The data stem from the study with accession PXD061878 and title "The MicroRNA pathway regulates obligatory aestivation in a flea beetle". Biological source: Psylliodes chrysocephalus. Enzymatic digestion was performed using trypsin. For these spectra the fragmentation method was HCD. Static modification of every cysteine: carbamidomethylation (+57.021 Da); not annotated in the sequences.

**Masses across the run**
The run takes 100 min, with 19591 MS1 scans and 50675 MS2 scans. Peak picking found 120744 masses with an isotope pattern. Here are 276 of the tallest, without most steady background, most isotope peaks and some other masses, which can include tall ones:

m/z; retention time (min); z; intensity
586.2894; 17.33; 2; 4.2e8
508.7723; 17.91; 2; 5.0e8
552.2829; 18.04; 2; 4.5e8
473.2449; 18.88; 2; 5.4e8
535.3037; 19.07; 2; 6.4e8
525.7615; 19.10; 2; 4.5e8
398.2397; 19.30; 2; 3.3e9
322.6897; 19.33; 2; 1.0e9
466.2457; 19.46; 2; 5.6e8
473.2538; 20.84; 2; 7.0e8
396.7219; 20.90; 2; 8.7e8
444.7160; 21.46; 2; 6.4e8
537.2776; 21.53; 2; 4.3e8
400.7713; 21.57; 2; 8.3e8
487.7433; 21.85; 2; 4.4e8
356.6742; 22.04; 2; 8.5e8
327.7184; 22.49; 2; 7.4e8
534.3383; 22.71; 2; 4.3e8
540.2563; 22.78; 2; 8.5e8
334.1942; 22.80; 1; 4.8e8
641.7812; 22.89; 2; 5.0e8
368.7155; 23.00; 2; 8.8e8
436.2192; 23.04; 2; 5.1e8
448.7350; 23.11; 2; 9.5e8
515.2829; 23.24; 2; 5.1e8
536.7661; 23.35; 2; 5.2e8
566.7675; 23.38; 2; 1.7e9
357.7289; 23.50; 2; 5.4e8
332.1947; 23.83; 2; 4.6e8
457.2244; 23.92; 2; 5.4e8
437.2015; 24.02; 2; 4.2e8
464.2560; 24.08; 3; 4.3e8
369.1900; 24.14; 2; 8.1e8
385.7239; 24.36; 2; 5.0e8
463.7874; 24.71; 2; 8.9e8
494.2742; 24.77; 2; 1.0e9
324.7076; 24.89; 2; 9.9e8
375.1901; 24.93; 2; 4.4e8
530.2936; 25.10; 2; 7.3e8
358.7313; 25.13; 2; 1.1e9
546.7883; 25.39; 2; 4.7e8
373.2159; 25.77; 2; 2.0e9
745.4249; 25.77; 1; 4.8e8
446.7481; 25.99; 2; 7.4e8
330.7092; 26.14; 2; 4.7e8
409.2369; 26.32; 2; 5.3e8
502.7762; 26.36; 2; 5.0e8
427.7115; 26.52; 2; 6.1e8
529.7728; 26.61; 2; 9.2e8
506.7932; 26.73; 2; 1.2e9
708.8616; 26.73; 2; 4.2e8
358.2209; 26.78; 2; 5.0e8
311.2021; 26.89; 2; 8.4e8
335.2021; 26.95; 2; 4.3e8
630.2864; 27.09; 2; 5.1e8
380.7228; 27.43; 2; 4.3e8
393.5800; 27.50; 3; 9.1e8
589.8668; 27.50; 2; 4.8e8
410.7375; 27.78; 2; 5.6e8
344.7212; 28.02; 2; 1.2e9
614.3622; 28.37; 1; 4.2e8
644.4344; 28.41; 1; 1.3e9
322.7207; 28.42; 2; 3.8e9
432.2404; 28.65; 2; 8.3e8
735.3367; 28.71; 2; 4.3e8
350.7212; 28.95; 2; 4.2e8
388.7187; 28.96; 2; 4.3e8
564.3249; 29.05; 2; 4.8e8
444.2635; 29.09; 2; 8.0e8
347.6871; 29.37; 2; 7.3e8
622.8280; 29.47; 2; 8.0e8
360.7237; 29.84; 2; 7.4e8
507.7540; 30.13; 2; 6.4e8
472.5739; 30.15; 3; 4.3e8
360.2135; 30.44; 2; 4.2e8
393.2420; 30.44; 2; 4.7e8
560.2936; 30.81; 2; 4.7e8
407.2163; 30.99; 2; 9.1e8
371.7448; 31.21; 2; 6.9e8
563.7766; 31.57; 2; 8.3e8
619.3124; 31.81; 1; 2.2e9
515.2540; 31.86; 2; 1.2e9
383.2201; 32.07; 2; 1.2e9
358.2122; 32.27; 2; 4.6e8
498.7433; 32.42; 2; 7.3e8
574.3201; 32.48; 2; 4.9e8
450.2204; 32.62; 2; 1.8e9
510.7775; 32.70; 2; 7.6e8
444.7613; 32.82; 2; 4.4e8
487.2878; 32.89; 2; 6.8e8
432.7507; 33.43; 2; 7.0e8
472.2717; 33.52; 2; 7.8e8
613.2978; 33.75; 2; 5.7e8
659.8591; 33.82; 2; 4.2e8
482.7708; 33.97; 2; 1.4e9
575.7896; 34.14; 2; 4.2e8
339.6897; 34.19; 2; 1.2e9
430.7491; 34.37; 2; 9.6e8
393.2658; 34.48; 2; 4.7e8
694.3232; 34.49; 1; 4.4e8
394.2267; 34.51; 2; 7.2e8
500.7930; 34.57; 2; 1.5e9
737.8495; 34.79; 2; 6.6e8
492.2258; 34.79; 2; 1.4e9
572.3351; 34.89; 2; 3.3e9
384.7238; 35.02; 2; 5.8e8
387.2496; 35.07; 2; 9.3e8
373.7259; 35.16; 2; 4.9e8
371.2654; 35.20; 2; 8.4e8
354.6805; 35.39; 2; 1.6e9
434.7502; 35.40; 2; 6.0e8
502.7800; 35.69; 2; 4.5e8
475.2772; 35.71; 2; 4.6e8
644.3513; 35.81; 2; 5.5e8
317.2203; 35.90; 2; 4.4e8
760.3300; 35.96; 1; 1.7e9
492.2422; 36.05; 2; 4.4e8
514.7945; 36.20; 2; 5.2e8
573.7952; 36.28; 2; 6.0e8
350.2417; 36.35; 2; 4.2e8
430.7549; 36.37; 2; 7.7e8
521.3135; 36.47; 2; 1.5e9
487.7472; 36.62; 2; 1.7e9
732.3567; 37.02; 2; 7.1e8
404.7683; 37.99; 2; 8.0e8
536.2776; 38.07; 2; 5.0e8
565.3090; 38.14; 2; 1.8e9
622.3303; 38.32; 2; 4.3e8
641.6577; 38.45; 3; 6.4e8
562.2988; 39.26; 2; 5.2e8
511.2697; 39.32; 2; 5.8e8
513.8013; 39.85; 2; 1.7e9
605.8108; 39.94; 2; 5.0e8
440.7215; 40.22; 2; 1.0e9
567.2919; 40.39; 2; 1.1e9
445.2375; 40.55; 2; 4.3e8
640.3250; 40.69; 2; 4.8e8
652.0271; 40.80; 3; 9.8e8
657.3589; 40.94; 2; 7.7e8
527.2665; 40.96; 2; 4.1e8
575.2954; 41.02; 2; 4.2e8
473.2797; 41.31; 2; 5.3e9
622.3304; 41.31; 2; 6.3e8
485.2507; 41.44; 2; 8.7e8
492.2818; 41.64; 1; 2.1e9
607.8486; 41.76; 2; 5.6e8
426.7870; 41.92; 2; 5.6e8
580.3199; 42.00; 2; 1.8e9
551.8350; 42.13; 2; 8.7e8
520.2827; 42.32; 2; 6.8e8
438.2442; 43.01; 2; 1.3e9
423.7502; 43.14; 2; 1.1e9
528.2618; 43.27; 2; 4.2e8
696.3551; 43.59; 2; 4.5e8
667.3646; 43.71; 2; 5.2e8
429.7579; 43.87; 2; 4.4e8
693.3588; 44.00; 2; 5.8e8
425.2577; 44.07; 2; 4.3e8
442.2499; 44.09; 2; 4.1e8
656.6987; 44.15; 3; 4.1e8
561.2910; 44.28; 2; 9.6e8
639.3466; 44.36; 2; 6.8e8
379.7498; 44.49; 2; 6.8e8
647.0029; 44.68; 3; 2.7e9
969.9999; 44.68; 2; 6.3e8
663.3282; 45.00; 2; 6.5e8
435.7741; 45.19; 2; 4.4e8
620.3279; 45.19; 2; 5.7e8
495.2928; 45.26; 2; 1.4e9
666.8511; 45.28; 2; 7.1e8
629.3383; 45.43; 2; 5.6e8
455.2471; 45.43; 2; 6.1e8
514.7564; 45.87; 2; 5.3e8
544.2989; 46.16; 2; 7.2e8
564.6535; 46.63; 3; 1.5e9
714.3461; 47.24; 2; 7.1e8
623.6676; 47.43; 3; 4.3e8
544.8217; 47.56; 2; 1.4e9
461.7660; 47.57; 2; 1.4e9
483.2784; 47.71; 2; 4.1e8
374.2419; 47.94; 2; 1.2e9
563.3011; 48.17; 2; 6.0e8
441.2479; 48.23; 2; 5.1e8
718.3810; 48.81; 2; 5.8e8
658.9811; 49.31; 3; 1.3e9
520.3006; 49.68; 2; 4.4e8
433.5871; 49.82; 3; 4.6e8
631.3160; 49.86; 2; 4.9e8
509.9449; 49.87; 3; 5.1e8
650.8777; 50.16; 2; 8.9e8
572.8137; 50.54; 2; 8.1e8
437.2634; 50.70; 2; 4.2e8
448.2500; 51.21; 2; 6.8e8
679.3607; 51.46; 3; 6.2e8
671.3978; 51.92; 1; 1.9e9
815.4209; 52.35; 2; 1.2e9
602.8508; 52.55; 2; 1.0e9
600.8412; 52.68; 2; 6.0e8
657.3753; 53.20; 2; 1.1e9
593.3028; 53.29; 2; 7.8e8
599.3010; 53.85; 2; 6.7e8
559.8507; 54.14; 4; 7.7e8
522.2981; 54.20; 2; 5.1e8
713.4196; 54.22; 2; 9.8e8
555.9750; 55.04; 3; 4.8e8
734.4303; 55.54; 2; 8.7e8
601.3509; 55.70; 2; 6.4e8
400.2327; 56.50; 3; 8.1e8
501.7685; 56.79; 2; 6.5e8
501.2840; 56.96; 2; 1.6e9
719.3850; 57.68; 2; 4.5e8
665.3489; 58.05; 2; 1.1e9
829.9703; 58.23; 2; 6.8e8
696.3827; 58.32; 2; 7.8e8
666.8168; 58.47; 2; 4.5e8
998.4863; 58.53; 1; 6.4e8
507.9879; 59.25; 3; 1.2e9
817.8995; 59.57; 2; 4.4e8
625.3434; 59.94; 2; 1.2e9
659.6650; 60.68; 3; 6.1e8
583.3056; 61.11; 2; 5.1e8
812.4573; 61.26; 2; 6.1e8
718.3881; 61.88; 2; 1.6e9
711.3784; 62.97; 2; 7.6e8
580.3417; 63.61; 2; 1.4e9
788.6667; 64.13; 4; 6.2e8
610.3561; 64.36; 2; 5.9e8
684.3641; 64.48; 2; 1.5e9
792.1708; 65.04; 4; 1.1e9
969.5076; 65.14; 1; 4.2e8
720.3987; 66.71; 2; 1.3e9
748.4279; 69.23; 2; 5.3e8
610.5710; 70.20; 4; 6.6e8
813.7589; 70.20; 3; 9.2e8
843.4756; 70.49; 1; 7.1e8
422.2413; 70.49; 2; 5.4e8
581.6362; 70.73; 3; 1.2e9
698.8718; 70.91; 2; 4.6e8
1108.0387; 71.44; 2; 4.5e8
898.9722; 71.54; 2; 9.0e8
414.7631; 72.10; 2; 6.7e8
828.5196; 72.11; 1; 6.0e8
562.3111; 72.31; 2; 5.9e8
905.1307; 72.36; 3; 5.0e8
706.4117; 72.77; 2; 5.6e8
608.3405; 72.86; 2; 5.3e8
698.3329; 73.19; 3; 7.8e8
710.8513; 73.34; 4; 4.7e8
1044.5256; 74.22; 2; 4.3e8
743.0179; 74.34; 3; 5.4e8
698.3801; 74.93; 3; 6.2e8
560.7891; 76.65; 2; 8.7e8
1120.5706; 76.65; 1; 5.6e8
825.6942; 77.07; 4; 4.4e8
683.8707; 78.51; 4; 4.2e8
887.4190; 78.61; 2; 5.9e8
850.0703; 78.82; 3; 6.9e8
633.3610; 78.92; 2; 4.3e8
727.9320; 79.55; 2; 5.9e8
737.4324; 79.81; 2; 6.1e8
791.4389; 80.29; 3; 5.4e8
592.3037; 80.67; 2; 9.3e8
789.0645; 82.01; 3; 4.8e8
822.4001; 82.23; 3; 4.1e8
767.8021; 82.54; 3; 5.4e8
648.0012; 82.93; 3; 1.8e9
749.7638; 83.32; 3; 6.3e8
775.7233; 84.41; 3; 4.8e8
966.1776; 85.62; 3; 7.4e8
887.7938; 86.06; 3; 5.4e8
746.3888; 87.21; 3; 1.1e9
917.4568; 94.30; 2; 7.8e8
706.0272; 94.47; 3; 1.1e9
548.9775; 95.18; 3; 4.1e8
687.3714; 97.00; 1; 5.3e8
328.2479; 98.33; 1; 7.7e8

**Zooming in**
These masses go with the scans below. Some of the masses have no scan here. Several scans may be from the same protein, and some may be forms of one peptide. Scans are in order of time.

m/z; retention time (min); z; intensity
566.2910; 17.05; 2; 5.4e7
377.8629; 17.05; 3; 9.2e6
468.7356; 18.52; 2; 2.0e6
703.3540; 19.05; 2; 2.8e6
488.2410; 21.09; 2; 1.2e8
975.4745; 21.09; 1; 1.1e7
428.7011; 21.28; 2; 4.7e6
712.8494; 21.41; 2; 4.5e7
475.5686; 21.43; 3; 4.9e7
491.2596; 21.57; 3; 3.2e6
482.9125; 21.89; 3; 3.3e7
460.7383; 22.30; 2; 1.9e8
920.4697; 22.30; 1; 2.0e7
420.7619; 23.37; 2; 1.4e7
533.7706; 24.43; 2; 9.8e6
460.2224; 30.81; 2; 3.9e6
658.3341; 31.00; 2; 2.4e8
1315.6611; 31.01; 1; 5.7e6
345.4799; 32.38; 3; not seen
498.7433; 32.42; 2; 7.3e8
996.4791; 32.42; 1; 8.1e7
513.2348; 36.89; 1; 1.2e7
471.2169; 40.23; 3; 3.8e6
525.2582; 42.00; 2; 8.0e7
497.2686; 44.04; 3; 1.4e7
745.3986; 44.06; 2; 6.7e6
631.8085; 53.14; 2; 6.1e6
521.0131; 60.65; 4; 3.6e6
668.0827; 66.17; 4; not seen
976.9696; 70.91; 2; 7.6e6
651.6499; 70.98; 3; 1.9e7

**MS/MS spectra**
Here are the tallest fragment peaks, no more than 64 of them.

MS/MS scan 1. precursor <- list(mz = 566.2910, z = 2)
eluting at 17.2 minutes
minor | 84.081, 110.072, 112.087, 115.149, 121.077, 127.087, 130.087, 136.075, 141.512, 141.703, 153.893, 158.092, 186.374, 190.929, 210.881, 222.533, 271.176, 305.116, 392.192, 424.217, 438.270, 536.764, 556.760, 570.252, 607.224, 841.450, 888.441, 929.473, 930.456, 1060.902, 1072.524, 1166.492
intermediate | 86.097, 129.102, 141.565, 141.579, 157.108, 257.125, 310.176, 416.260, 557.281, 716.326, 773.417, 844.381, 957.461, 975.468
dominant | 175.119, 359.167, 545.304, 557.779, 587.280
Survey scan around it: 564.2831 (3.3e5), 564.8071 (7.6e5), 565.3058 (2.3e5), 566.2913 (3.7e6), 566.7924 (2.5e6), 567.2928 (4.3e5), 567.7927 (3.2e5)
First choice: RSDLDEQLR
Assignment confidence: 99%
Protein: Troponin T (PSYICH_LOCUS3557, A0A9P0CMD6)
Ion assignments: [(86.097, "imm. L/I"), (112.087, "imm. R-17"), (157.108, "y1-18"), (158.092, "y1-17"), (175.119, "y1"), (271.176, "y2-17"), (359.167, "b3"), (416.260, "y3"), (545.304, "y4"), (557.281, "prec-18^2"), (557.779, "prec-17^2"), (570.252, "b5-17"), (587.280, "b5"), (716.326, "b6"), (773.417, "y6"), (844.381, "b7"), (888.441, "y7"), (929.473, "a8"), (957.461, "b8"), (975.468, "y8")]

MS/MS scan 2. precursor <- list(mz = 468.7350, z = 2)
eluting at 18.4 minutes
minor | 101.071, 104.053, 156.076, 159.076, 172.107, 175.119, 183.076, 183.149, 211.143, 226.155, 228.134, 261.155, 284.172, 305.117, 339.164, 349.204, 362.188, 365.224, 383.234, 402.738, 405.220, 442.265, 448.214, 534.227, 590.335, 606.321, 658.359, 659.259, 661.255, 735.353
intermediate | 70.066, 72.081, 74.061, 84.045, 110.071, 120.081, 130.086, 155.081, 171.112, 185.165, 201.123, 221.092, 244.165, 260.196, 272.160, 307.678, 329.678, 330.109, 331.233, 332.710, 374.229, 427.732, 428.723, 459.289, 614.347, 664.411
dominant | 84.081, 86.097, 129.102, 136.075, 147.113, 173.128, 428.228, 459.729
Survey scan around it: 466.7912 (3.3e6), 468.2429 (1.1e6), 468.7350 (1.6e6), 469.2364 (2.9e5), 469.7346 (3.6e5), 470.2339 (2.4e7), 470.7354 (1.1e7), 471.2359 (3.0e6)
First choice: QAM(+15.99)MQALK
Assignment confidence: 85%
Alternatives: QAMM(+15.99)QALK (prob. 10%)
Protein: Troponin T (PSYICH_LOCUS3557, A0A9P0CMD6)
Ion assignments, assuming the first: [(84.045, "imm. Q-17"), (84.081, "imm. K-17"), (86.097, "imm. L/I"), (101.071, "a1"), (104.053, "imm. M"), (129.102, "y1-18"), (130.086, "y1-17"), (147.113, "y1"), (172.107, "a2"), (183.076, "b2-17"), (260.196, "y2"), (330.109, "b3-17"), (331.233, "y3"), (442.265, "y4-17"), (459.289, "y4"), (459.729, "prec-18^2"), (590.335, "y5"), (659.259, "b6-18")]

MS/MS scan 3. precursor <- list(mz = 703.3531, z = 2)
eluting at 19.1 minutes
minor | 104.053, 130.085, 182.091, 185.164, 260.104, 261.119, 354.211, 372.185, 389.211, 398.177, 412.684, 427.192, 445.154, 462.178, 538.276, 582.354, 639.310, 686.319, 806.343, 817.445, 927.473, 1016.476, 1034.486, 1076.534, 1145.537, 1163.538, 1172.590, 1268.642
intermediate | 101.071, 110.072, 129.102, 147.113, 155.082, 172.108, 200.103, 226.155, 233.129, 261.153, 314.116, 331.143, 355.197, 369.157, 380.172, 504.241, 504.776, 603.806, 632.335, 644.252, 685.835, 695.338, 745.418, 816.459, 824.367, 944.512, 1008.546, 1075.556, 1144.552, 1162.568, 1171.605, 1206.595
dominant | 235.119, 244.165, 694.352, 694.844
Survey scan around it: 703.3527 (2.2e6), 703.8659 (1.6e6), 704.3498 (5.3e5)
First choice: QAMMQALKDQNK
Assignment confidence: 99%
Protein: Troponin T (PSYICH_LOCUS3557, A0A9P0CMD6)
Ion assignments: [(101.071, "a1"), (104.053, "imm. M"), (129.102, "y1-18"), (130.085, "y1-17"), (147.113, "y1"), (172.108, "a2"), (182.091, "b2-18"), (200.103, "b2"), (260.104, "internal MQ"), (261.153, "y2"), (314.116, "b3-17"), (331.143, "b3"), (372.185, "y3-17"), (389.211, "y3"), (445.154, "b4-17"), (462.178, "b4"), (504.241, "y4"), (538.276, "y9^2"), (603.806, "y10^2"), (632.335, "y5"), (639.310, "y11^2"), (644.252, "b6-17"), (694.352, "prec-18^2"), (694.844, "prec-17^2"), (745.418, "y6"), (816.459, "y7"), (927.473, "y8-17"), (944.512, "y8"), (1075.556, "y9"), (1145.537, "b10"), (1206.595, "y10")]

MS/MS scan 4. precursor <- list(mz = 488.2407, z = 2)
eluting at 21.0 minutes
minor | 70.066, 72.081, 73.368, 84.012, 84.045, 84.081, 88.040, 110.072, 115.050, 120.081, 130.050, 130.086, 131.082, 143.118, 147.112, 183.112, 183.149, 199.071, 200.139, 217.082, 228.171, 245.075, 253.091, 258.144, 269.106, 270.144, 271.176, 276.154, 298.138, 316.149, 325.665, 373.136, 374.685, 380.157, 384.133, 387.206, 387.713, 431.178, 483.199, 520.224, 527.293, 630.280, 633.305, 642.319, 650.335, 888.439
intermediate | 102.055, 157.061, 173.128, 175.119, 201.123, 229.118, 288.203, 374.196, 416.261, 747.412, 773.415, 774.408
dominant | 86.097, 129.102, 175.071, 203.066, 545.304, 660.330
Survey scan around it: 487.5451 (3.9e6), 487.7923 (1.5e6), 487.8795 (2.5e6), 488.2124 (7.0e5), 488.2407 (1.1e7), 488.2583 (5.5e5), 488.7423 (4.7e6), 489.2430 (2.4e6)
Relative to scan 1, the neutral mass is about 156.10 Da lighter. Shared peaks include scan 1's y1, y3, y4, y6 and y7. Moved by the same mass: scan 1's b3 to 203.066 (b2 here), b5 to 431.178 (b4 here).
First choice: SDLDEQLR
Assignment confidence: 99%
Protein: Troponin T (PSYICH_LOCUS3557, A0A9P0CMD6)
Ion assignments: [(84.045, "imm. E-18"), (86.097, "imm. L/I"), (88.040, "imm. D"), (102.055, "imm. E"), (175.071, "a2"), (175.119, "y1"), (201.123, "internal DL-28"), (203.066, "b2"), (217.082, "internal DE-28"), (229.118, "internal DL"), (245.075, "internal DE"), (271.176, "y2-17"), (288.203, "y2"), (298.138, "b3-18"), (316.149, "b3"), (373.136, "internal DEQ"), (416.261, "y3"), (431.178, "b4"), (527.293, "y4-18"), (545.304, "y4"), (642.319, "y5-18"), (660.330, "y5"), (773.415, "y6"), (888.439, "y7")]

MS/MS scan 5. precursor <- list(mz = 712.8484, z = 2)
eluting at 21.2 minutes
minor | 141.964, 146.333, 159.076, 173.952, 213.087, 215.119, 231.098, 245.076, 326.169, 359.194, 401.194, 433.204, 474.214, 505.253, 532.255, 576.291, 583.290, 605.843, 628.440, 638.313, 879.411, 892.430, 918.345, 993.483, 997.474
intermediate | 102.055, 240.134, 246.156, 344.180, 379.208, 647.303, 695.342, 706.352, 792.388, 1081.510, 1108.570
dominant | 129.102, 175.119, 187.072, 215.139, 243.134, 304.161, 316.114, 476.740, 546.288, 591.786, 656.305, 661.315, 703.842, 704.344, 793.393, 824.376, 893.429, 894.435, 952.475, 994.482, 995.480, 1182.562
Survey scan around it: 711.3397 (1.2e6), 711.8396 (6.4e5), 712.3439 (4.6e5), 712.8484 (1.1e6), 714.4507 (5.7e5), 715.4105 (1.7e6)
First choice: LETEKYDLEER
Assignment confidence: 99%
Protein: Troponin T (PSYICH_LOCUS3557, A0A9P0CMD6)
Ion assignments: [(102.055, "imm. E"), (175.119, "y1"), (213.087, "internal ET-18"), (215.139, "a2"), (231.098, "internal ET"), (243.134, "b2"), (304.161, "y2"), (326.169, "b3-18"), (344.180, "b3"), (359.194, "internal TEK"), (433.204, "y3"), (476.740, "y7^2"), (532.255, "y8-18^2"), (546.288, "y4"), (591.786, "y9^2"), (647.303, "y10-18^2"), (656.305, "y10^2"), (661.315, "y5"), (703.842, "prec-18^2"), (704.344, "prec-18^2 iso1"), (824.376, "y6"), (879.411, "b7"), (952.475, "y7"), (1081.510, "y8"), (1182.562, "y9")]
Looks chimeric with: ADELTTSQACVAR, charge 2, m/z 711.34; its peaks: b2 187.072, y2 246.156, b3 316.114, y4 505.253, y5 576.291, y8 892.430, y9 993.483

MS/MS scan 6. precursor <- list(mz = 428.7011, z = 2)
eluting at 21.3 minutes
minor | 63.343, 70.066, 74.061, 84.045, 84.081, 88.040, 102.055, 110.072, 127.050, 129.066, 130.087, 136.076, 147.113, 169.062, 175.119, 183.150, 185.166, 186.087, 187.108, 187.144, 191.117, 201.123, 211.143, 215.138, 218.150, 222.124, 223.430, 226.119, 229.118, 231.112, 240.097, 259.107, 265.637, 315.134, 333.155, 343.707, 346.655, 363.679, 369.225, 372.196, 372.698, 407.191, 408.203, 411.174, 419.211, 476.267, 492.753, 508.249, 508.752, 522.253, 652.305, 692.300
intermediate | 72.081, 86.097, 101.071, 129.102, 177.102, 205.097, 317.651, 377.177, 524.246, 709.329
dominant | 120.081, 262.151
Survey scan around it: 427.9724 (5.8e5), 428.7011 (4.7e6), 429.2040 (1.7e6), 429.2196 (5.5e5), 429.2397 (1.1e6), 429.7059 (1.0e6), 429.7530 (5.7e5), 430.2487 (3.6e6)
First choice: FGQFDSR
Assignment confidence: 99%
Protein: Troponin T (PSYICH_LOCUS3557, A0A9P0CMD6)
Ion assignments: [(84.045, "imm. Q-17"), (88.040, "imm. D"), (101.071, "imm. Q"), (120.081, "imm. F"), (175.119, "y1"), (177.102, "a2"), (186.087, "internal GQ"), (205.097, "b2"), (262.151, "y2"), (317.651, "y5-18^2"), (333.155, "b3"), (346.655, "y6-17^2"), (377.177, "y3"), (524.246, "y4"), (652.305, "y5"), (692.300, "y6-17"), (709.329, "y6")]

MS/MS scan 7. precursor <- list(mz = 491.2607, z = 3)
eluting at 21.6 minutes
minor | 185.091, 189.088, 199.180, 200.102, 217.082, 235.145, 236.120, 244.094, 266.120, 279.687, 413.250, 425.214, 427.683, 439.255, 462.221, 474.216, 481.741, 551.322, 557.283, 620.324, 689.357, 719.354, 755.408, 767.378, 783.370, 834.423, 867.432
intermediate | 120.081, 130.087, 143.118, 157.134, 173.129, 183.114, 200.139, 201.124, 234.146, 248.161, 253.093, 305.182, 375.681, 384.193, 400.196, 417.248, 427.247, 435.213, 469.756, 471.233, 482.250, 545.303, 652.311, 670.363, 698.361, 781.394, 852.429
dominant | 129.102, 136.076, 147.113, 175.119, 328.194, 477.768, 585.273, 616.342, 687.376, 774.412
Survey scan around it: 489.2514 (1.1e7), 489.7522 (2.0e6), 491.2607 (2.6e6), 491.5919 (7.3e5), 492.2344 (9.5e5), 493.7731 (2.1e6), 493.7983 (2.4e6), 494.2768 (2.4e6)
First choice: RDAGANLSAAQLER
Assignment confidence: 99%
Protein: Troponin T (PSYICH_LOCUS3557, A0A9P0CMD6)
Ion assignments: [(175.119, "y1"), (200.102, "internal AGA"), (236.120, "b5^2"), (244.094, "internal DAG"), (384.193, "b8-18^2"), (400.196, "b4"), (417.248, "y3"), (471.233, "b5"), (545.303, "y4"), (557.283, "a6"), (585.273, "b6"), (616.342, "y5"), (670.363, "y6-17"), (687.376, "y6"), (698.361, "b7"), (767.378, "b8-18"), (774.412, "y7")]

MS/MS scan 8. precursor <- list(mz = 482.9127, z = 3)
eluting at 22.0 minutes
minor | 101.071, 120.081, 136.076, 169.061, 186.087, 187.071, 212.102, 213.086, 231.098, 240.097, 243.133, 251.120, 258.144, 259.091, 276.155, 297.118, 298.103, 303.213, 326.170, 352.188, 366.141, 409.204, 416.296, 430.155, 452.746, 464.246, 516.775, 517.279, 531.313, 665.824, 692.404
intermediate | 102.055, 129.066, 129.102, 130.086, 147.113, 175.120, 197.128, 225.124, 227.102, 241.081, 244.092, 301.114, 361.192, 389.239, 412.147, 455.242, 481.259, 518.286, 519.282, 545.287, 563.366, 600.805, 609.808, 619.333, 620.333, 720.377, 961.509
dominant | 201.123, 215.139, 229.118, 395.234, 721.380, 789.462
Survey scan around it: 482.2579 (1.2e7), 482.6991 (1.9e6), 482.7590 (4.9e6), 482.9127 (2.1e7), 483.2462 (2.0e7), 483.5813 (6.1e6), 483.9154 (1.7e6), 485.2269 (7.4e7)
First choice: VEEGAGDPEFIKR
Assignment confidence: 99%
Protein: Troponin T (PSYICH_LOCUS3557, A0A9P0CMD6)
Ion assignments: [(101.071, "internal GA-28"), (102.055, "imm. E"), (120.081, "imm. F"), (129.066, "internal GA"), (169.061, "internal EG-18"), (175.120, "y1"), (186.087, "internal GAG"), (187.071, "internal EG"), (201.123, "a2"), (213.086, "internal DP"), (227.102, "internal PE"), (229.118, "b2"), (231.098, "internal EE-28"), (241.081, "internal EE-18"), (244.092, "internal AGD"), (259.091, "internal EE"), (301.114, "internal GAGD"), (303.213, "y2"), (395.234, "y6^2"), (416.296, "y3"), (452.746, "y7^2"), (481.259, "y8^2"), (516.775, "y9^2"), (517.279, "y9^2 iso1"), (545.287, "y10^2"), (563.366, "y4"), (600.805, "y11-18^2"), (609.808, "y11^2"), (692.404, "y5"), (789.462, "y6"), (961.509, "y8")]

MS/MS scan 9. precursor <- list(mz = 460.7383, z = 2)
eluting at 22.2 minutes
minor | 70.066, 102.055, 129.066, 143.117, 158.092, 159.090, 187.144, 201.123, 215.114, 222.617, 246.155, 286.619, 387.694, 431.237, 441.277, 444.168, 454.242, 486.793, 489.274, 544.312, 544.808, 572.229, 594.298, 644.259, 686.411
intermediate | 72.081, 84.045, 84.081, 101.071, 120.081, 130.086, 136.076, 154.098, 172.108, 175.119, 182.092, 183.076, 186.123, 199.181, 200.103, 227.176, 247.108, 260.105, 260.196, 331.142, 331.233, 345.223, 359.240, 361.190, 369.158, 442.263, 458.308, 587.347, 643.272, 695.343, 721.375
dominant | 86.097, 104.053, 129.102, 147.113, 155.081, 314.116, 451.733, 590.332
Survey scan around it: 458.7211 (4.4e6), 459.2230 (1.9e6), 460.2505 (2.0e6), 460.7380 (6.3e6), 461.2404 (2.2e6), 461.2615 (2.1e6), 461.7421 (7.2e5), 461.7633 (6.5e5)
Relative to scan 2, this peptide measures about 15.99 Da lighter. The peaks in common include scan 2's y1, y2, y3 and y5.
First choice: QAMMQALK
Assignment confidence: 99%
Protein: Troponin T (PSYICH_LOCUS3557, A0A9P0CMD6)
Ion assignments: [(84.045, "imm. Q-17"), (84.081, "imm. K-17"), (86.097, "imm. L/I"), (101.071, "a1"), (104.053, "imm. M"), (129.102, "y1-18"), (130.086, "y1-17"), (147.113, "y1"), (172.108, "a2"), (182.092, "b2-18"), (183.076, "b2-17"), (200.103, "b2"), (260.105, "internal MQ"), (260.196, "y2"), (314.116, "b3-17"), (331.142, "b3"), (331.233, "y3"), (361.190, "y6^2"), (442.263, "y4-17"), (444.168, "b4-18"), (451.733, "prec-18^2"), (572.229, "b5-18"), (590.332, "y5"), (643.272, "b6-18"), (721.375, "y6")]

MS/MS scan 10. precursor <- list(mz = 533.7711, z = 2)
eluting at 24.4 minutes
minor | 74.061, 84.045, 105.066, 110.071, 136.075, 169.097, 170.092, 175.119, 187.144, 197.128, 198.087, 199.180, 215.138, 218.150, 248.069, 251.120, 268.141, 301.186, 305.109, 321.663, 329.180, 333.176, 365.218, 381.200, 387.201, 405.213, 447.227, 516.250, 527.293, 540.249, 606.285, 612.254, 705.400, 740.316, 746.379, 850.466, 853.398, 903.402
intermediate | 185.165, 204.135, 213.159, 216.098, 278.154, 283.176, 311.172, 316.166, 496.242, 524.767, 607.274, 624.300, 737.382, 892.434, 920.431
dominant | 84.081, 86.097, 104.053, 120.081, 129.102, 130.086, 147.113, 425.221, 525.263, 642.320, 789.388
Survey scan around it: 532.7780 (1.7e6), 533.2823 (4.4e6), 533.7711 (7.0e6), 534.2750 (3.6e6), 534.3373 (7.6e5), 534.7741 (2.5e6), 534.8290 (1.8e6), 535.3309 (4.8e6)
First choice: QRIEDFMK
Assignment confidence: 99%
Protein: a variant or close relative of Troponin T (PSYICH_LOCUS3557, A0A9P0CMD6)
Ion assignments: [(84.045, "imm. E-18"), (84.081, "imm. K-17"), (86.097, "imm. L/I"), (104.053, "imm. M"), (120.081, "imm. F"), (129.102, "y1-18"), (130.086, "y1-17"), (147.113, "y1"), (268.141, "b2-17"), (278.154, "y2"), (321.663, "b5^2"), (425.221, "y3"), (524.767, "prec-18^2"), (525.263, "prec-17^2"), (527.293, "b4"), (540.249, "y4"), (642.320, "b5"), (789.388, "b6"), (892.434, "a7"), (903.402, "b7-17"), (920.431, "b7")]

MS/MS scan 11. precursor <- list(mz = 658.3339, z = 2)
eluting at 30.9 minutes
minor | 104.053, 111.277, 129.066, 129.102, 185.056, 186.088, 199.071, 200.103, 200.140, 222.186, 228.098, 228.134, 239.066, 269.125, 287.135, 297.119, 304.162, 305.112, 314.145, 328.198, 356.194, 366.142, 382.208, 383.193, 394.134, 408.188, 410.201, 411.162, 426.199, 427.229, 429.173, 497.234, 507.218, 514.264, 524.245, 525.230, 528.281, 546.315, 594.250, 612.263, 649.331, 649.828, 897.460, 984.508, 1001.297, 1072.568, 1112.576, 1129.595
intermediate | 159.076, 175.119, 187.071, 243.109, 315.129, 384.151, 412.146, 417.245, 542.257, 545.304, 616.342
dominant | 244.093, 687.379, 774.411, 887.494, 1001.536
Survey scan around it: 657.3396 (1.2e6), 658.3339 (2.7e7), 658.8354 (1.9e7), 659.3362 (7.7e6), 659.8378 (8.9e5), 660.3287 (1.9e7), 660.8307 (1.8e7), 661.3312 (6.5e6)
Relative to scan 7, the neutral mass is about 156.11 Da lighter. Recurring here: that scan's y1, y3, y4, y5, y6 and y7. Shifted by that mass: scan 7's b4 to 244.093 (b3 here), b5 to 315.129 (b4 here), b6 to 429.173 (b5 here), b7 to 542.257 (b6 here).
First choice: DAGANLSAAQLER
Assignment confidence: 99%
Protein: Troponin T (PSYICH_LOCUS3557, A0A9P0CMD6)
Ion assignments: [(129.066, "internal AG"), (159.076, "a2"), (175.119, "y1"), (186.088, "internal AN"), (187.071, "b2"), (200.103, "internal AQ"), (200.140, "internal NL-28"), (228.134, "internal NL"), (243.109, "internal GAN"), (244.093, "b3"), (287.135, "y2-17"), (297.119, "b4-18"), (304.162, "y2"), (314.145, "internal AGAN"), (315.129, "b4"), (356.194, "internal GANL"), (411.162, "b5-18"), (412.146, "b5-17"), (417.245, "y3"), (429.173, "b5"), (514.264, "a6"), (524.245, "b6-18"), (525.230, "b6-17"), (528.281, "y4-17"), (542.257, "b6"), (545.304, "y4"), (612.263, "b7-17"), (616.342, "y5"), (649.331, "prec-18^2"), (649.828, "prec-18^2 iso1"), (687.379, "y6"), (774.411, "y7"), (887.494, "y8"), (984.508, "y9-17"), (1001.536, "y9"), (1072.568, "y10"), (1112.576, "y11-17"), (1129.595, "y11")]

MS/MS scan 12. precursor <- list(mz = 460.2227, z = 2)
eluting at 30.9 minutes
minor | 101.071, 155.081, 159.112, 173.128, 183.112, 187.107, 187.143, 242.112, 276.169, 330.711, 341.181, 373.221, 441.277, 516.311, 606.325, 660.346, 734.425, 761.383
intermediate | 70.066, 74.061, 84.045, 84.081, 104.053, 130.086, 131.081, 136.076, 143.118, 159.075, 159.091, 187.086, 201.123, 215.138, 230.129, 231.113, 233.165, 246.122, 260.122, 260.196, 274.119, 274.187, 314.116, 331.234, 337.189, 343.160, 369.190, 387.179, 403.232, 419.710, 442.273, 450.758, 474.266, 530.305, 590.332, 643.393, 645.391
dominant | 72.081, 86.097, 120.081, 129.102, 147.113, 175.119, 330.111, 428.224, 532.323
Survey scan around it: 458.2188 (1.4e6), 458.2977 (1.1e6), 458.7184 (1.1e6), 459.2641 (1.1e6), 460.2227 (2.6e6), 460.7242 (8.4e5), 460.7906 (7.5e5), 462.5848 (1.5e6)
Compared with scan 2, this peptide measures about 17.02 Da lighter. The peaks in common include scan 2's y1, y2, y3 and y5.
First choice: (-17.03)-QAM(+15.99)MQALK
Assignment confidence: 70%
Alternatives: (-17.03)-QAMM(+15.99)QALK (prob. 25%)
Protein: Troponin T (PSYICH_LOCUS3557, A0A9P0CMD6)
Ion assignments, assuming the first: [(84.045, "a1"), (84.081, "imm. K-17"), (86.097, "imm. L/I"), (101.071, "imm. Q"), (104.053, "imm. M"), (129.102, "y1-18"), (130.086, "y1-17"), (147.113, "y1"), (155.081, "a2"), (260.196, "y2"), (330.111, "b3"), (331.234, "y3"), (337.189, "y6-64^2"), (369.190, "y6^2"), (428.224, "prec-64^2"), (590.332, "y5")]

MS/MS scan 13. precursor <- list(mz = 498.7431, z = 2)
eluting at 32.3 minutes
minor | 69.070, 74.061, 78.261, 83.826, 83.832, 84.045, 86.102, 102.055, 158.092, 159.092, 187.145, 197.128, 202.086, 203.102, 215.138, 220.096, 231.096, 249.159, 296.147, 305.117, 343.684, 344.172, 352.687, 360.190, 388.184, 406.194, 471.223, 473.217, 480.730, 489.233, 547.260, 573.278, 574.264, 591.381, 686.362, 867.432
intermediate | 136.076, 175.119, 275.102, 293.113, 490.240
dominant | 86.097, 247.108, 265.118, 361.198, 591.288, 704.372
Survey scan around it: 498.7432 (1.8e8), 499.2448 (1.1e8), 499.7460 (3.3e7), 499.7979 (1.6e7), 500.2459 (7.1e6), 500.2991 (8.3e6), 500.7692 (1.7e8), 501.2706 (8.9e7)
First choice: EYITEWR
Assignment confidence: 99%
Protein: Troponin T (PSYICH_LOCUS3557, A0A9P0CMD6)
Ion assignments: [(74.061, "imm. T"), (84.045, "imm. E-18"), (86.097, "imm. L/I"), (102.055, "a1"), (136.076, "imm. Y"), (158.092, "y1-17"), (159.092, "imm. W"), (175.119, "y1"), (187.145, "internal IT-28"), (197.128, "internal IT-18"), (203.102, "internal TE-28"), (215.138, "internal IT"), (231.096, "internal TE"), (265.118, "a2"), (275.102, "b2-18"), (293.113, "b2"), (296.147, "y4^2"), (343.684, "y5-18^2"), (344.172, "y2-17"), (352.687, "y5^2"), (361.198, "y2"), (388.184, "b3-18"), (406.194, "b3"), (473.217, "y3-17"), (489.233, "b4-18"), (490.240, "y3"), (573.278, "y4-18"), (574.264, "y4-17"), (591.288, "y4"), (686.362, "y5-18"), (704.372, "y5"), (867.432, "y6")]

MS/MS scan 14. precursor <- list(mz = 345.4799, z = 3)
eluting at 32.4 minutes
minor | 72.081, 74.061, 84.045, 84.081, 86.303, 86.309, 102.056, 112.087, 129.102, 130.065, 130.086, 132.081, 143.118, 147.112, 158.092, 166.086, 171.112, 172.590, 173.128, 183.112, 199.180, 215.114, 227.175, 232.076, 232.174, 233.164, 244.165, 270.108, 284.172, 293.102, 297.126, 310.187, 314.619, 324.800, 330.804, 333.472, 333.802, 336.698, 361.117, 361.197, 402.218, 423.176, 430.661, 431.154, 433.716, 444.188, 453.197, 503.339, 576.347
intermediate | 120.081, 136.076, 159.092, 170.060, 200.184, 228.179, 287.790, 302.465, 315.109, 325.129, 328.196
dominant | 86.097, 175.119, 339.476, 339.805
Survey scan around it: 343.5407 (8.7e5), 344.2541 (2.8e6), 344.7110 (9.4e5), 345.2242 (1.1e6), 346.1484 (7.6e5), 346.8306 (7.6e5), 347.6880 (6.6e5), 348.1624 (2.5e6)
First choice: no reliable match

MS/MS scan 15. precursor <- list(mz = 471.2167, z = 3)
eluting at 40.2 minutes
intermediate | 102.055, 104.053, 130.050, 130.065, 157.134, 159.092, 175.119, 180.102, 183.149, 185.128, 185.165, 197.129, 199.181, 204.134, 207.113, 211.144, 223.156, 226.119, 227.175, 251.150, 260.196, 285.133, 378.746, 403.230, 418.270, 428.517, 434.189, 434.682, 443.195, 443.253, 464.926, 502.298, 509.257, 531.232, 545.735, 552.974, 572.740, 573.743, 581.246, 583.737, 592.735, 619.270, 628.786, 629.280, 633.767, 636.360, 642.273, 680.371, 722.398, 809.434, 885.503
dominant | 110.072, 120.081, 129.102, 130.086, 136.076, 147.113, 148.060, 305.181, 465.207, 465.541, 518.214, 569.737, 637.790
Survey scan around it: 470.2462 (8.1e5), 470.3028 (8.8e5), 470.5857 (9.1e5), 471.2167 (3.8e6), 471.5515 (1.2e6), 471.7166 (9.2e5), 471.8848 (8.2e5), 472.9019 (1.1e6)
First choice: HLFEGGLENMVK with a calcium ion in place of two protons (+37.947 Da) (unlocalised)
Assignment confidence: 90%
Protein: Troponin T (PSYICH_LOCUS3557, A0A9P0CMD6)
Ion assignments: [(102.055, "imm. E"), (104.053, "imm. M"), (110.072, "imm. H"), (120.081, "imm. F"), (129.102, "y1-18"), (130.086, "y1-17"), (147.113, "y1"), (223.156, "a2"), (251.150, "b2"), (434.189, "y8-18^2"), (434.682, "y8-17^2"), (443.195, "y8^2"), (465.541, "prec-17^3"), (518.214, "b9^2"), (572.740, "y10-17^2"), (581.246, "y10^2"), (583.737, "b10^2"), (628.786, "y11-18^2"), (629.280, "y11-17^2"), (637.790, "y11^2")]

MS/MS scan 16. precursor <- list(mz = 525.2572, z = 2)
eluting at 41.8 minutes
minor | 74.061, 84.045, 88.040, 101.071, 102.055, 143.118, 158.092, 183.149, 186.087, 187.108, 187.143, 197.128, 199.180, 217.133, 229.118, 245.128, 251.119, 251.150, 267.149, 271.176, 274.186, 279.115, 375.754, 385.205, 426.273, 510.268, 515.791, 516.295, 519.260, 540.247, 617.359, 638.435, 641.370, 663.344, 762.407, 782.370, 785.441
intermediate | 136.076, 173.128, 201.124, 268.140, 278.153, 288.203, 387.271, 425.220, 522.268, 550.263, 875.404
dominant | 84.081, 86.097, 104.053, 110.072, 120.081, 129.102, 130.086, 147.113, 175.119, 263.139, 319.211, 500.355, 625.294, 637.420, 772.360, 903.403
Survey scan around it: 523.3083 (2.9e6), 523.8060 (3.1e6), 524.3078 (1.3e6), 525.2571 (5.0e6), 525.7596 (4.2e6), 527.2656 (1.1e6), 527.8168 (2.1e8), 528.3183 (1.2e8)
Against scan 10, this peptide measures about 17.03 Da lighter. Shared peaks include scan 10's y1, y2, y3 and y4. Moved by the same mass: scan 10's b4 to 510.268, b5 to 625.294, b6 to 772.360, b7 to 903.403.
First choice: (-17.03)-QRIEDFMK
Assignment confidence: 99%
Protein: a variant or close relative of Troponin T (PSYICH_LOCUS3557, A0A9P0CMD6)
Ion assignments: [(84.045, "a1"), (84.081, "imm. K-17"), (86.097, "imm. L/I"), (88.040, "imm. D"), (101.071, "imm. Q"), (102.055, "imm. E"), (104.053, "imm. M"), (120.081, "imm. F"), (129.102, "y1-18"), (130.086, "y1-17"), (147.113, "y1"), (251.119, "internal FM-28"), (268.140, "b2"), (278.153, "y2"), (279.115, "internal FM"), (425.220, "y3"), (510.268, "b4"), (540.247, "y4"), (625.294, "b5"), (772.360, "b6"), (782.370, "y6"), (875.404, "a7"), (903.403, "b7")]

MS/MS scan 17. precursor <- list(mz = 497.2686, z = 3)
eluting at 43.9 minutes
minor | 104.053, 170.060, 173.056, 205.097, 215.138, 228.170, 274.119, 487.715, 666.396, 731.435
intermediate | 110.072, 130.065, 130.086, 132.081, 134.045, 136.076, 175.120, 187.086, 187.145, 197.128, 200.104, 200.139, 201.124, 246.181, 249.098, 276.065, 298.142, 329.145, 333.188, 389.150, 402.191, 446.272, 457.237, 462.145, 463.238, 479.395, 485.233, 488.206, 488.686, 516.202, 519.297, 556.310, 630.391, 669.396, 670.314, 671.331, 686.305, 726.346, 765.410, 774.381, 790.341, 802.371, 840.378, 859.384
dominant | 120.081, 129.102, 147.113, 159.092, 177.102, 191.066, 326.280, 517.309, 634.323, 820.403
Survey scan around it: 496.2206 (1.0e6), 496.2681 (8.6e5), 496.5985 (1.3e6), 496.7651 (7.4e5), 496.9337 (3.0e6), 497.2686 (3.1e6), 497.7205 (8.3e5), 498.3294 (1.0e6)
First choice: VKAQELWDCIVK isolated at M+1
Assignment confidence: 99%
Protein: Troponin T (PSYICH_LOCUS3557, A0A9P0CMD6)
Ion assignments: [(129.102, "y1-18"), (130.086, "y1-17"), (147.113, "y1"), (159.092, "imm. W"), (228.170, "b2"), (246.181, "y2"), (329.145, "internal AQE"), (389.150, "internal DCI"), (402.191, "y6-17^2"), (462.145, "internal WDC"), (519.297, "y4"), (556.310, "b5"), (634.323, "y5"), (669.396, "b6"), (820.403, "y6")]

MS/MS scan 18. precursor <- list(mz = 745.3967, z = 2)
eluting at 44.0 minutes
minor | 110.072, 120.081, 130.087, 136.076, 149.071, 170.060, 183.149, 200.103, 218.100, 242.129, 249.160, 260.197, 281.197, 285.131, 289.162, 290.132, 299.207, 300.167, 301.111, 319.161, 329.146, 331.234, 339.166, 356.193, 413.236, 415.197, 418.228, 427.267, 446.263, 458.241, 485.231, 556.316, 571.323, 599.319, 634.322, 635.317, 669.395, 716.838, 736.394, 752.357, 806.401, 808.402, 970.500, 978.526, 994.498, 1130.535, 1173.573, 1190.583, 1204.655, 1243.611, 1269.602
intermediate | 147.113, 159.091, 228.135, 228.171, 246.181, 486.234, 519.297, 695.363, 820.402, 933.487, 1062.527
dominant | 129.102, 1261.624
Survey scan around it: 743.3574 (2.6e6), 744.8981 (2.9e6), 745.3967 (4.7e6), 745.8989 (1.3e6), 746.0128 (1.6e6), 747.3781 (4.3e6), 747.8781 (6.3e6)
First choice: VKAQELWDCIVK isolated at M+1
Assignment confidence: 99%
Protein: Troponin T (PSYICH_LOCUS3557, A0A9P0CMD6)
Ion assignments: [(129.102, "y1-18"), (130.087, "y1-17"), (147.113, "y1"), (159.091, "imm. W"), (200.103, "internal AQ"), (228.171, "b2"), (246.181, "y2"), (281.197, "b3-18"), (299.207, "b3"), (329.146, "internal AQE"), (415.197, "internal LWD"), (427.267, "b4"), (458.241, "y7-18^2"), (519.297, "y4"), (634.322, "y5"), (669.395, "b6"), (695.363, "y11^2"), (820.402, "y6"), (933.487, "y7"), (970.500, "b8"), (1062.527, "y8"), (1130.535, "b9"), (1190.583, "y9"), (1243.611, "b10"), (1261.624, "y10")]

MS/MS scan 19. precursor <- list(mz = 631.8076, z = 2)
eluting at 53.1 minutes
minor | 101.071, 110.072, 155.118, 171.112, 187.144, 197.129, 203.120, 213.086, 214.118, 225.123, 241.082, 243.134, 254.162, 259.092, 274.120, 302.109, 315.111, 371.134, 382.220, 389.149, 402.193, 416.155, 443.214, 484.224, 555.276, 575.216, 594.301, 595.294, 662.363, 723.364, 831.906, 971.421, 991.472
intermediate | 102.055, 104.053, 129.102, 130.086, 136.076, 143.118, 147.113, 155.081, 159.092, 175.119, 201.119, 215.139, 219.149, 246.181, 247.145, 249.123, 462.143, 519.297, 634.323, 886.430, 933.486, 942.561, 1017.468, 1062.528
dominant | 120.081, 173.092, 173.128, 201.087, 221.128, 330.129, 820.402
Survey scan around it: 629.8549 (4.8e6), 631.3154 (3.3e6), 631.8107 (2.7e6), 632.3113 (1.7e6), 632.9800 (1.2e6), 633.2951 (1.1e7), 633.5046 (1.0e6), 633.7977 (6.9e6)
First choice: AQ(+0.98)ELWDCIVK
Assignment confidence: 99%
Protein: Troponin T (PSYICH_LOCUS3557, A0A9P0CMD6)
Ion assignments: [(102.055, "imm. E"), (129.102, "y1-18"), (130.086, "y1-17"), (147.113, "y1"), (159.092, "imm. W"), (173.092, "a2"), (201.087, "b2"), (215.139, "internal EL-28"), (225.123, "internal EL-18"), (241.082, "internal Q(+0.98)E-18"), (243.134, "internal EL"), (246.181, "y2"), (259.092, "internal Q(+0.98)E"), (274.120, "internal CI"), (330.129, "b3"), (389.149, "internal DCI"), (402.193, "y6-17^2"), (443.214, "b4"), (462.143, "internal WDC"), (519.297, "y4"), (634.323, "y5"), (820.402, "y6"), (933.486, "y7"), (1062.528, "y8")]

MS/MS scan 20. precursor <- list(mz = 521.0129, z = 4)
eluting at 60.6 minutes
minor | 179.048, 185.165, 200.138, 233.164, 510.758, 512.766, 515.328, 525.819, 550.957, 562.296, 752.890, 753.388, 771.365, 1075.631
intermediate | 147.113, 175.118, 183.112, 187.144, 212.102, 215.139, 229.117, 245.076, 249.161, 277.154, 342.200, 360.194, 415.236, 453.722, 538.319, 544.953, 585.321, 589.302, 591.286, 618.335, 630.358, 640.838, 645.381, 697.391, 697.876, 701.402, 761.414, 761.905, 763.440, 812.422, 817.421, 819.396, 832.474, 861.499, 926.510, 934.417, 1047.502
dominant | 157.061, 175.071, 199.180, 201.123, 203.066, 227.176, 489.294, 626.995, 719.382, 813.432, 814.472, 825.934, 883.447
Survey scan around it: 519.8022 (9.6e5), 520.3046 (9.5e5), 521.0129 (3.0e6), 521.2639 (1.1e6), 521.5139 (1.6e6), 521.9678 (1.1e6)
First choice: SDLDEQLREYITEWRK
Assignment confidence: 99%
Protein: Troponin T (PSYICH_LOCUS3557, A0A9P0CMD6)
Ion assignments: [(147.113, "y1"), (175.071, "a2"), (203.066, "b2"), (360.194, "y5^2"), (489.294, "y3"), (550.957, "y12^3"), (562.296, "internal LREY"), (589.302, "y13^3"), (618.335, "y4"), (626.995, "y14^3"), (640.838, "y9^2"), (697.391, "y10^2"), (719.382, "y5"), (752.890, "y11-17^2"), (753.388, "y11-17^2 iso1"), (761.414, "y11^2"), (817.421, "y12-17^2"), (825.934, "y12^2"), (832.474, "y6"), (883.447, "y13^2")]

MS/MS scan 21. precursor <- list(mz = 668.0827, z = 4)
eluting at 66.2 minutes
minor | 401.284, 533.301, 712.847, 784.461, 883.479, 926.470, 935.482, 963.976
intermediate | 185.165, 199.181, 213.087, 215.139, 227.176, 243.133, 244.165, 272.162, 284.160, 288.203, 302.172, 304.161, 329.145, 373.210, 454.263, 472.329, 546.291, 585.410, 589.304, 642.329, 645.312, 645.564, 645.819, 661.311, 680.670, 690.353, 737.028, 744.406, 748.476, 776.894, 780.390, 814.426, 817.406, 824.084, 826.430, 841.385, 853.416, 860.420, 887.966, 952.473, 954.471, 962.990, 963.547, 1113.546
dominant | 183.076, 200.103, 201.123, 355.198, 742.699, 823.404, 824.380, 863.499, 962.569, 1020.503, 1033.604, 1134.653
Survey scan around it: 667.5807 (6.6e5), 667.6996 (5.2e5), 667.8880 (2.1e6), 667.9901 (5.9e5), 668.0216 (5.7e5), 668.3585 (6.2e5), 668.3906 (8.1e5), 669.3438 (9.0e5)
First choice: AQELWDCIVKLETEKYDLEER isolated at M+2
Assignment confidence: 99%
Protein: Troponin T (PSYICH_LOCUS3557, A0A9P0CMD6)
Ion assignments: [(183.076, "b2-17"), (200.103, "b2"), (304.161, "y2"), (329.145, "b3"), (546.291, "y4"), (642.329, "y15^3"), (661.311, "y5"), (680.670, "y16^3"), (712.847, "y11^2"), (742.699, "y17^3"), (776.894, "y12^2"), (780.390, "y18^3"), (823.404, "y19^3"), (824.380, "y6"), (826.430, "y13^2"), (952.473, "y7"), (954.471, "y15-17^2"), (962.990, "y15^2"), (1020.503, "y16^2"), (1113.546, "y17^2")]

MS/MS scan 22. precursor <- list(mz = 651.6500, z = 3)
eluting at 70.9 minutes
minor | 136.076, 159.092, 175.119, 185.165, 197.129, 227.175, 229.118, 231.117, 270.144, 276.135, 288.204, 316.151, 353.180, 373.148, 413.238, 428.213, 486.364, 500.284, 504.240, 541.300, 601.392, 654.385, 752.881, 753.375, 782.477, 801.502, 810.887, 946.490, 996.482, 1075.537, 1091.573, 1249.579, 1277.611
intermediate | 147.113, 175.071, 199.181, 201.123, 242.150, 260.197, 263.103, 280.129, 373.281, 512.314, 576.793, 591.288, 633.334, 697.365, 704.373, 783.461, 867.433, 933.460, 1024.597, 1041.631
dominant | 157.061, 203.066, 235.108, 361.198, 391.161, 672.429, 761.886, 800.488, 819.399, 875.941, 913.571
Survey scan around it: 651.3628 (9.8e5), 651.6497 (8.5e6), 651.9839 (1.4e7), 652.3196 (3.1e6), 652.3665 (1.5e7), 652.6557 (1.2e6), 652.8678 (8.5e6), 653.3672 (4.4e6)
Compared with scan 20, this peptide measures about 128.09 Da lighter. Recurring here: that scan's b2. Shifted by that mass, divided by the ion's charge: scan 20's y3 to 361.198 (y2 here), y5 to 591.288 (y4 here), y6 to 704.373 (y5 here), y9^2 to 576.793 (y8^2 here), y10^2 to 633.334 (y9^2 here).
First choice: SDLDEQLREYITEWR
Assignment confidence: 99%
Protein: Troponin T (PSYICH_LOCUS3557, A0A9P0CMD6)
Ion assignments: [(136.076, "imm. Y"), (159.092, "imm. W"), (175.071, "a2"), (175.119, "y1"), (201.123, "internal DL-28"), (203.066, "b2"), (229.118, "internal DL"), (242.150, "internal QL"), (316.151, "b3"), (361.198, "y2"), (576.793, "y8^2"), (591.288, "y4"), (633.334, "y9^2"), (697.365, "y10^2"), (704.373, "y5"), (752.881, "y11-18^2"), (753.375, "y11-17^2"), (761.886, "y11^2"), (810.887, "y12-17^2"), (819.399, "y12^2"), (867.433, "y6"), (875.941, "y13^2"), (933.460, "y14^2"), (996.482, "y7"), (1249.579, "b10")]
Looks chimeric with: DFQLQADIILK, charge 2, m/z 652.37; its peaks: y1 147.113, y2 260.197, b2 263.103, y3 373.281, b3 391.161, y4 486.364, y5 601.392, y6 672.429, y7 800.488, y8 913.571, y9 1041.631

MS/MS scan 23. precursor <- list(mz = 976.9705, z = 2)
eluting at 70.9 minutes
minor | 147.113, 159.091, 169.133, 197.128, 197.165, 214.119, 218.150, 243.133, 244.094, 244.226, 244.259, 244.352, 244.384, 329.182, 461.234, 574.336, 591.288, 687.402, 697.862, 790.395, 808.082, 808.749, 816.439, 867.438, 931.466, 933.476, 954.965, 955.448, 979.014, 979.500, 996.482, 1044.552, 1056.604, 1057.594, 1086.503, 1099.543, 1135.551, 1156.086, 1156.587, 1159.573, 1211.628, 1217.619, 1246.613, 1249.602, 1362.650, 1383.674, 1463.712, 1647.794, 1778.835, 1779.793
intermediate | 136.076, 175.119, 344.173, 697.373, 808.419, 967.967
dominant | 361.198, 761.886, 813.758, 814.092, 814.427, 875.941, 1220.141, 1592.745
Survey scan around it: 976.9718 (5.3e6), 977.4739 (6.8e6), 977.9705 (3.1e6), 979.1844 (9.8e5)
Same neutral mass as scan 22, at another charge and at about the same time. Shared peaks include scan 22's y1, y2, y4, y6, y7, y10^2, y11^2 and y13^2.
First choice: SDLDEQLREYITEWR
Assignment confidence: 99%
Protein: Troponin T (PSYICH_LOCUS3557, A0A9P0CMD6)
Ion assignments: [(136.076, "imm. Y"), (159.091, "imm. W"), (175.119, "y1"), (344.173, "y2-17"), (361.198, "y2"), (591.288, "y4"), (697.373, "y10^2"), (761.886, "y11^2"), (867.438, "y6"), (875.941, "y13^2"), (967.967, "prec-18^2"), (996.482, "y7"), (1086.503, "b9"), (1135.551, "y8-17"), (1362.650, "b11"), (1463.712, "b12"), (1592.745, "b13"), (1778.835, "b14")]

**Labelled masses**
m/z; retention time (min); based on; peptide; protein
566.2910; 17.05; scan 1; RSDLDEQLR; Troponin T (A0A9P0CMD6)
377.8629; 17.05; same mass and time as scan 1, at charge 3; RSDLDEQLR; Troponin T (A0A9P0CMD6)
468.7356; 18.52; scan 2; QAM(+15.99)MQALK (site uncertain); Troponin T (A0A9P0CMD6)
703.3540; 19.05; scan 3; QAMMQALKDQNK; Troponin T (A0A9P0CMD6)
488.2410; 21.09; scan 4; SDLDEQLR; Troponin T (A0A9P0CMD6)
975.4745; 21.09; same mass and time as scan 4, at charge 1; SDLDEQLR; Troponin T (A0A9P0CMD6)
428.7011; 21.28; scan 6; FGQFDSR; Troponin T (A0A9P0CMD6)
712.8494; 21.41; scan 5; LETEKYDLEER; Troponin T (A0A9P0CMD6)
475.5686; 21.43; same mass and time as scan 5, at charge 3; LETEKYDLEER; Troponin T (A0A9P0CMD6)
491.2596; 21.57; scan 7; RDAGANLSAAQLER; Troponin T (A0A9P0CMD6)
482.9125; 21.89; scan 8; VEEGAGDPEFIKR; Troponin T (A0A9P0CMD6)
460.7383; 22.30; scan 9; QAMMQALK; Troponin T (A0A9P0CMD6)
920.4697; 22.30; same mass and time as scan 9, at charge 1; QAMMQALK; Troponin T (A0A9P0CMD6)
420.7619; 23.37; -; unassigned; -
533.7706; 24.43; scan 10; QRIEDFMK; a variant or close relative of Troponin T (A0A9P0CMD6)
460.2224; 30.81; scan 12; (-17.03)-QAM(+15.99)MQALK (site uncertain); Troponin T (A0A9P0CMD6)
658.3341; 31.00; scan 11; DAGANLSAAQLER; Troponin T (A0A9P0CMD6)
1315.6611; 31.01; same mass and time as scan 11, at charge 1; DAGANLSAAQLER; Troponin T (A0A9P0CMD6)
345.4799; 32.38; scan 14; unassigned; -
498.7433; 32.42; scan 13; EYITEWR; Troponin T (A0A9P0CMD6)
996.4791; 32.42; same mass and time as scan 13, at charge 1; EYITEWR; Troponin T (A0A9P0CMD6)
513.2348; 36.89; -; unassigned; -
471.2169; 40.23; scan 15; HLFEGGLENMVK + a calcium ion in place of two protons (+37.947 Da) (site open); Troponin T (A0A9P0CMD6)
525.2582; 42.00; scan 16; (-17.03)-QRIEDFMK; a variant or close relative of Troponin T (A0A9P0CMD6)
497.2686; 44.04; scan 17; VKAQELWDCIVK isolated at M+1; Troponin T (A0A9P0CMD6)
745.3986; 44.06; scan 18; VKAQELWDCIVK isolated at M+1; Troponin T (A0A9P0CMD6)
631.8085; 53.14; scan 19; AQ(+0.98)ELWDCIVK; Troponin T (A0A9P0CMD6)
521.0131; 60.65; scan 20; SDLDEQLREYITEWRK; Troponin T (A0A9P0CMD6)
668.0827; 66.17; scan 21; AQELWDCIVKLETEKYDLEER isolated at M+2; Troponin T (A0A9P0CMD6)
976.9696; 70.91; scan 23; SDLDEQLREYITEWR; Troponin T (A0A9P0CMD6)
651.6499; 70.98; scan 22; SDLDEQLREYITEWR; Troponin T (A0A9P0CMD6)

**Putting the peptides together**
- Scans 1, 2, 3, 4, 5, 6, 7, 8, 9, 10, 11, 12, 13, 15, 16, 17, 18, 19, 20, 21, 22 and 23: 17 peptides of Troponin T (PSYICH_LOCUS3557, A0A9P0CMD6) or of its close relatives.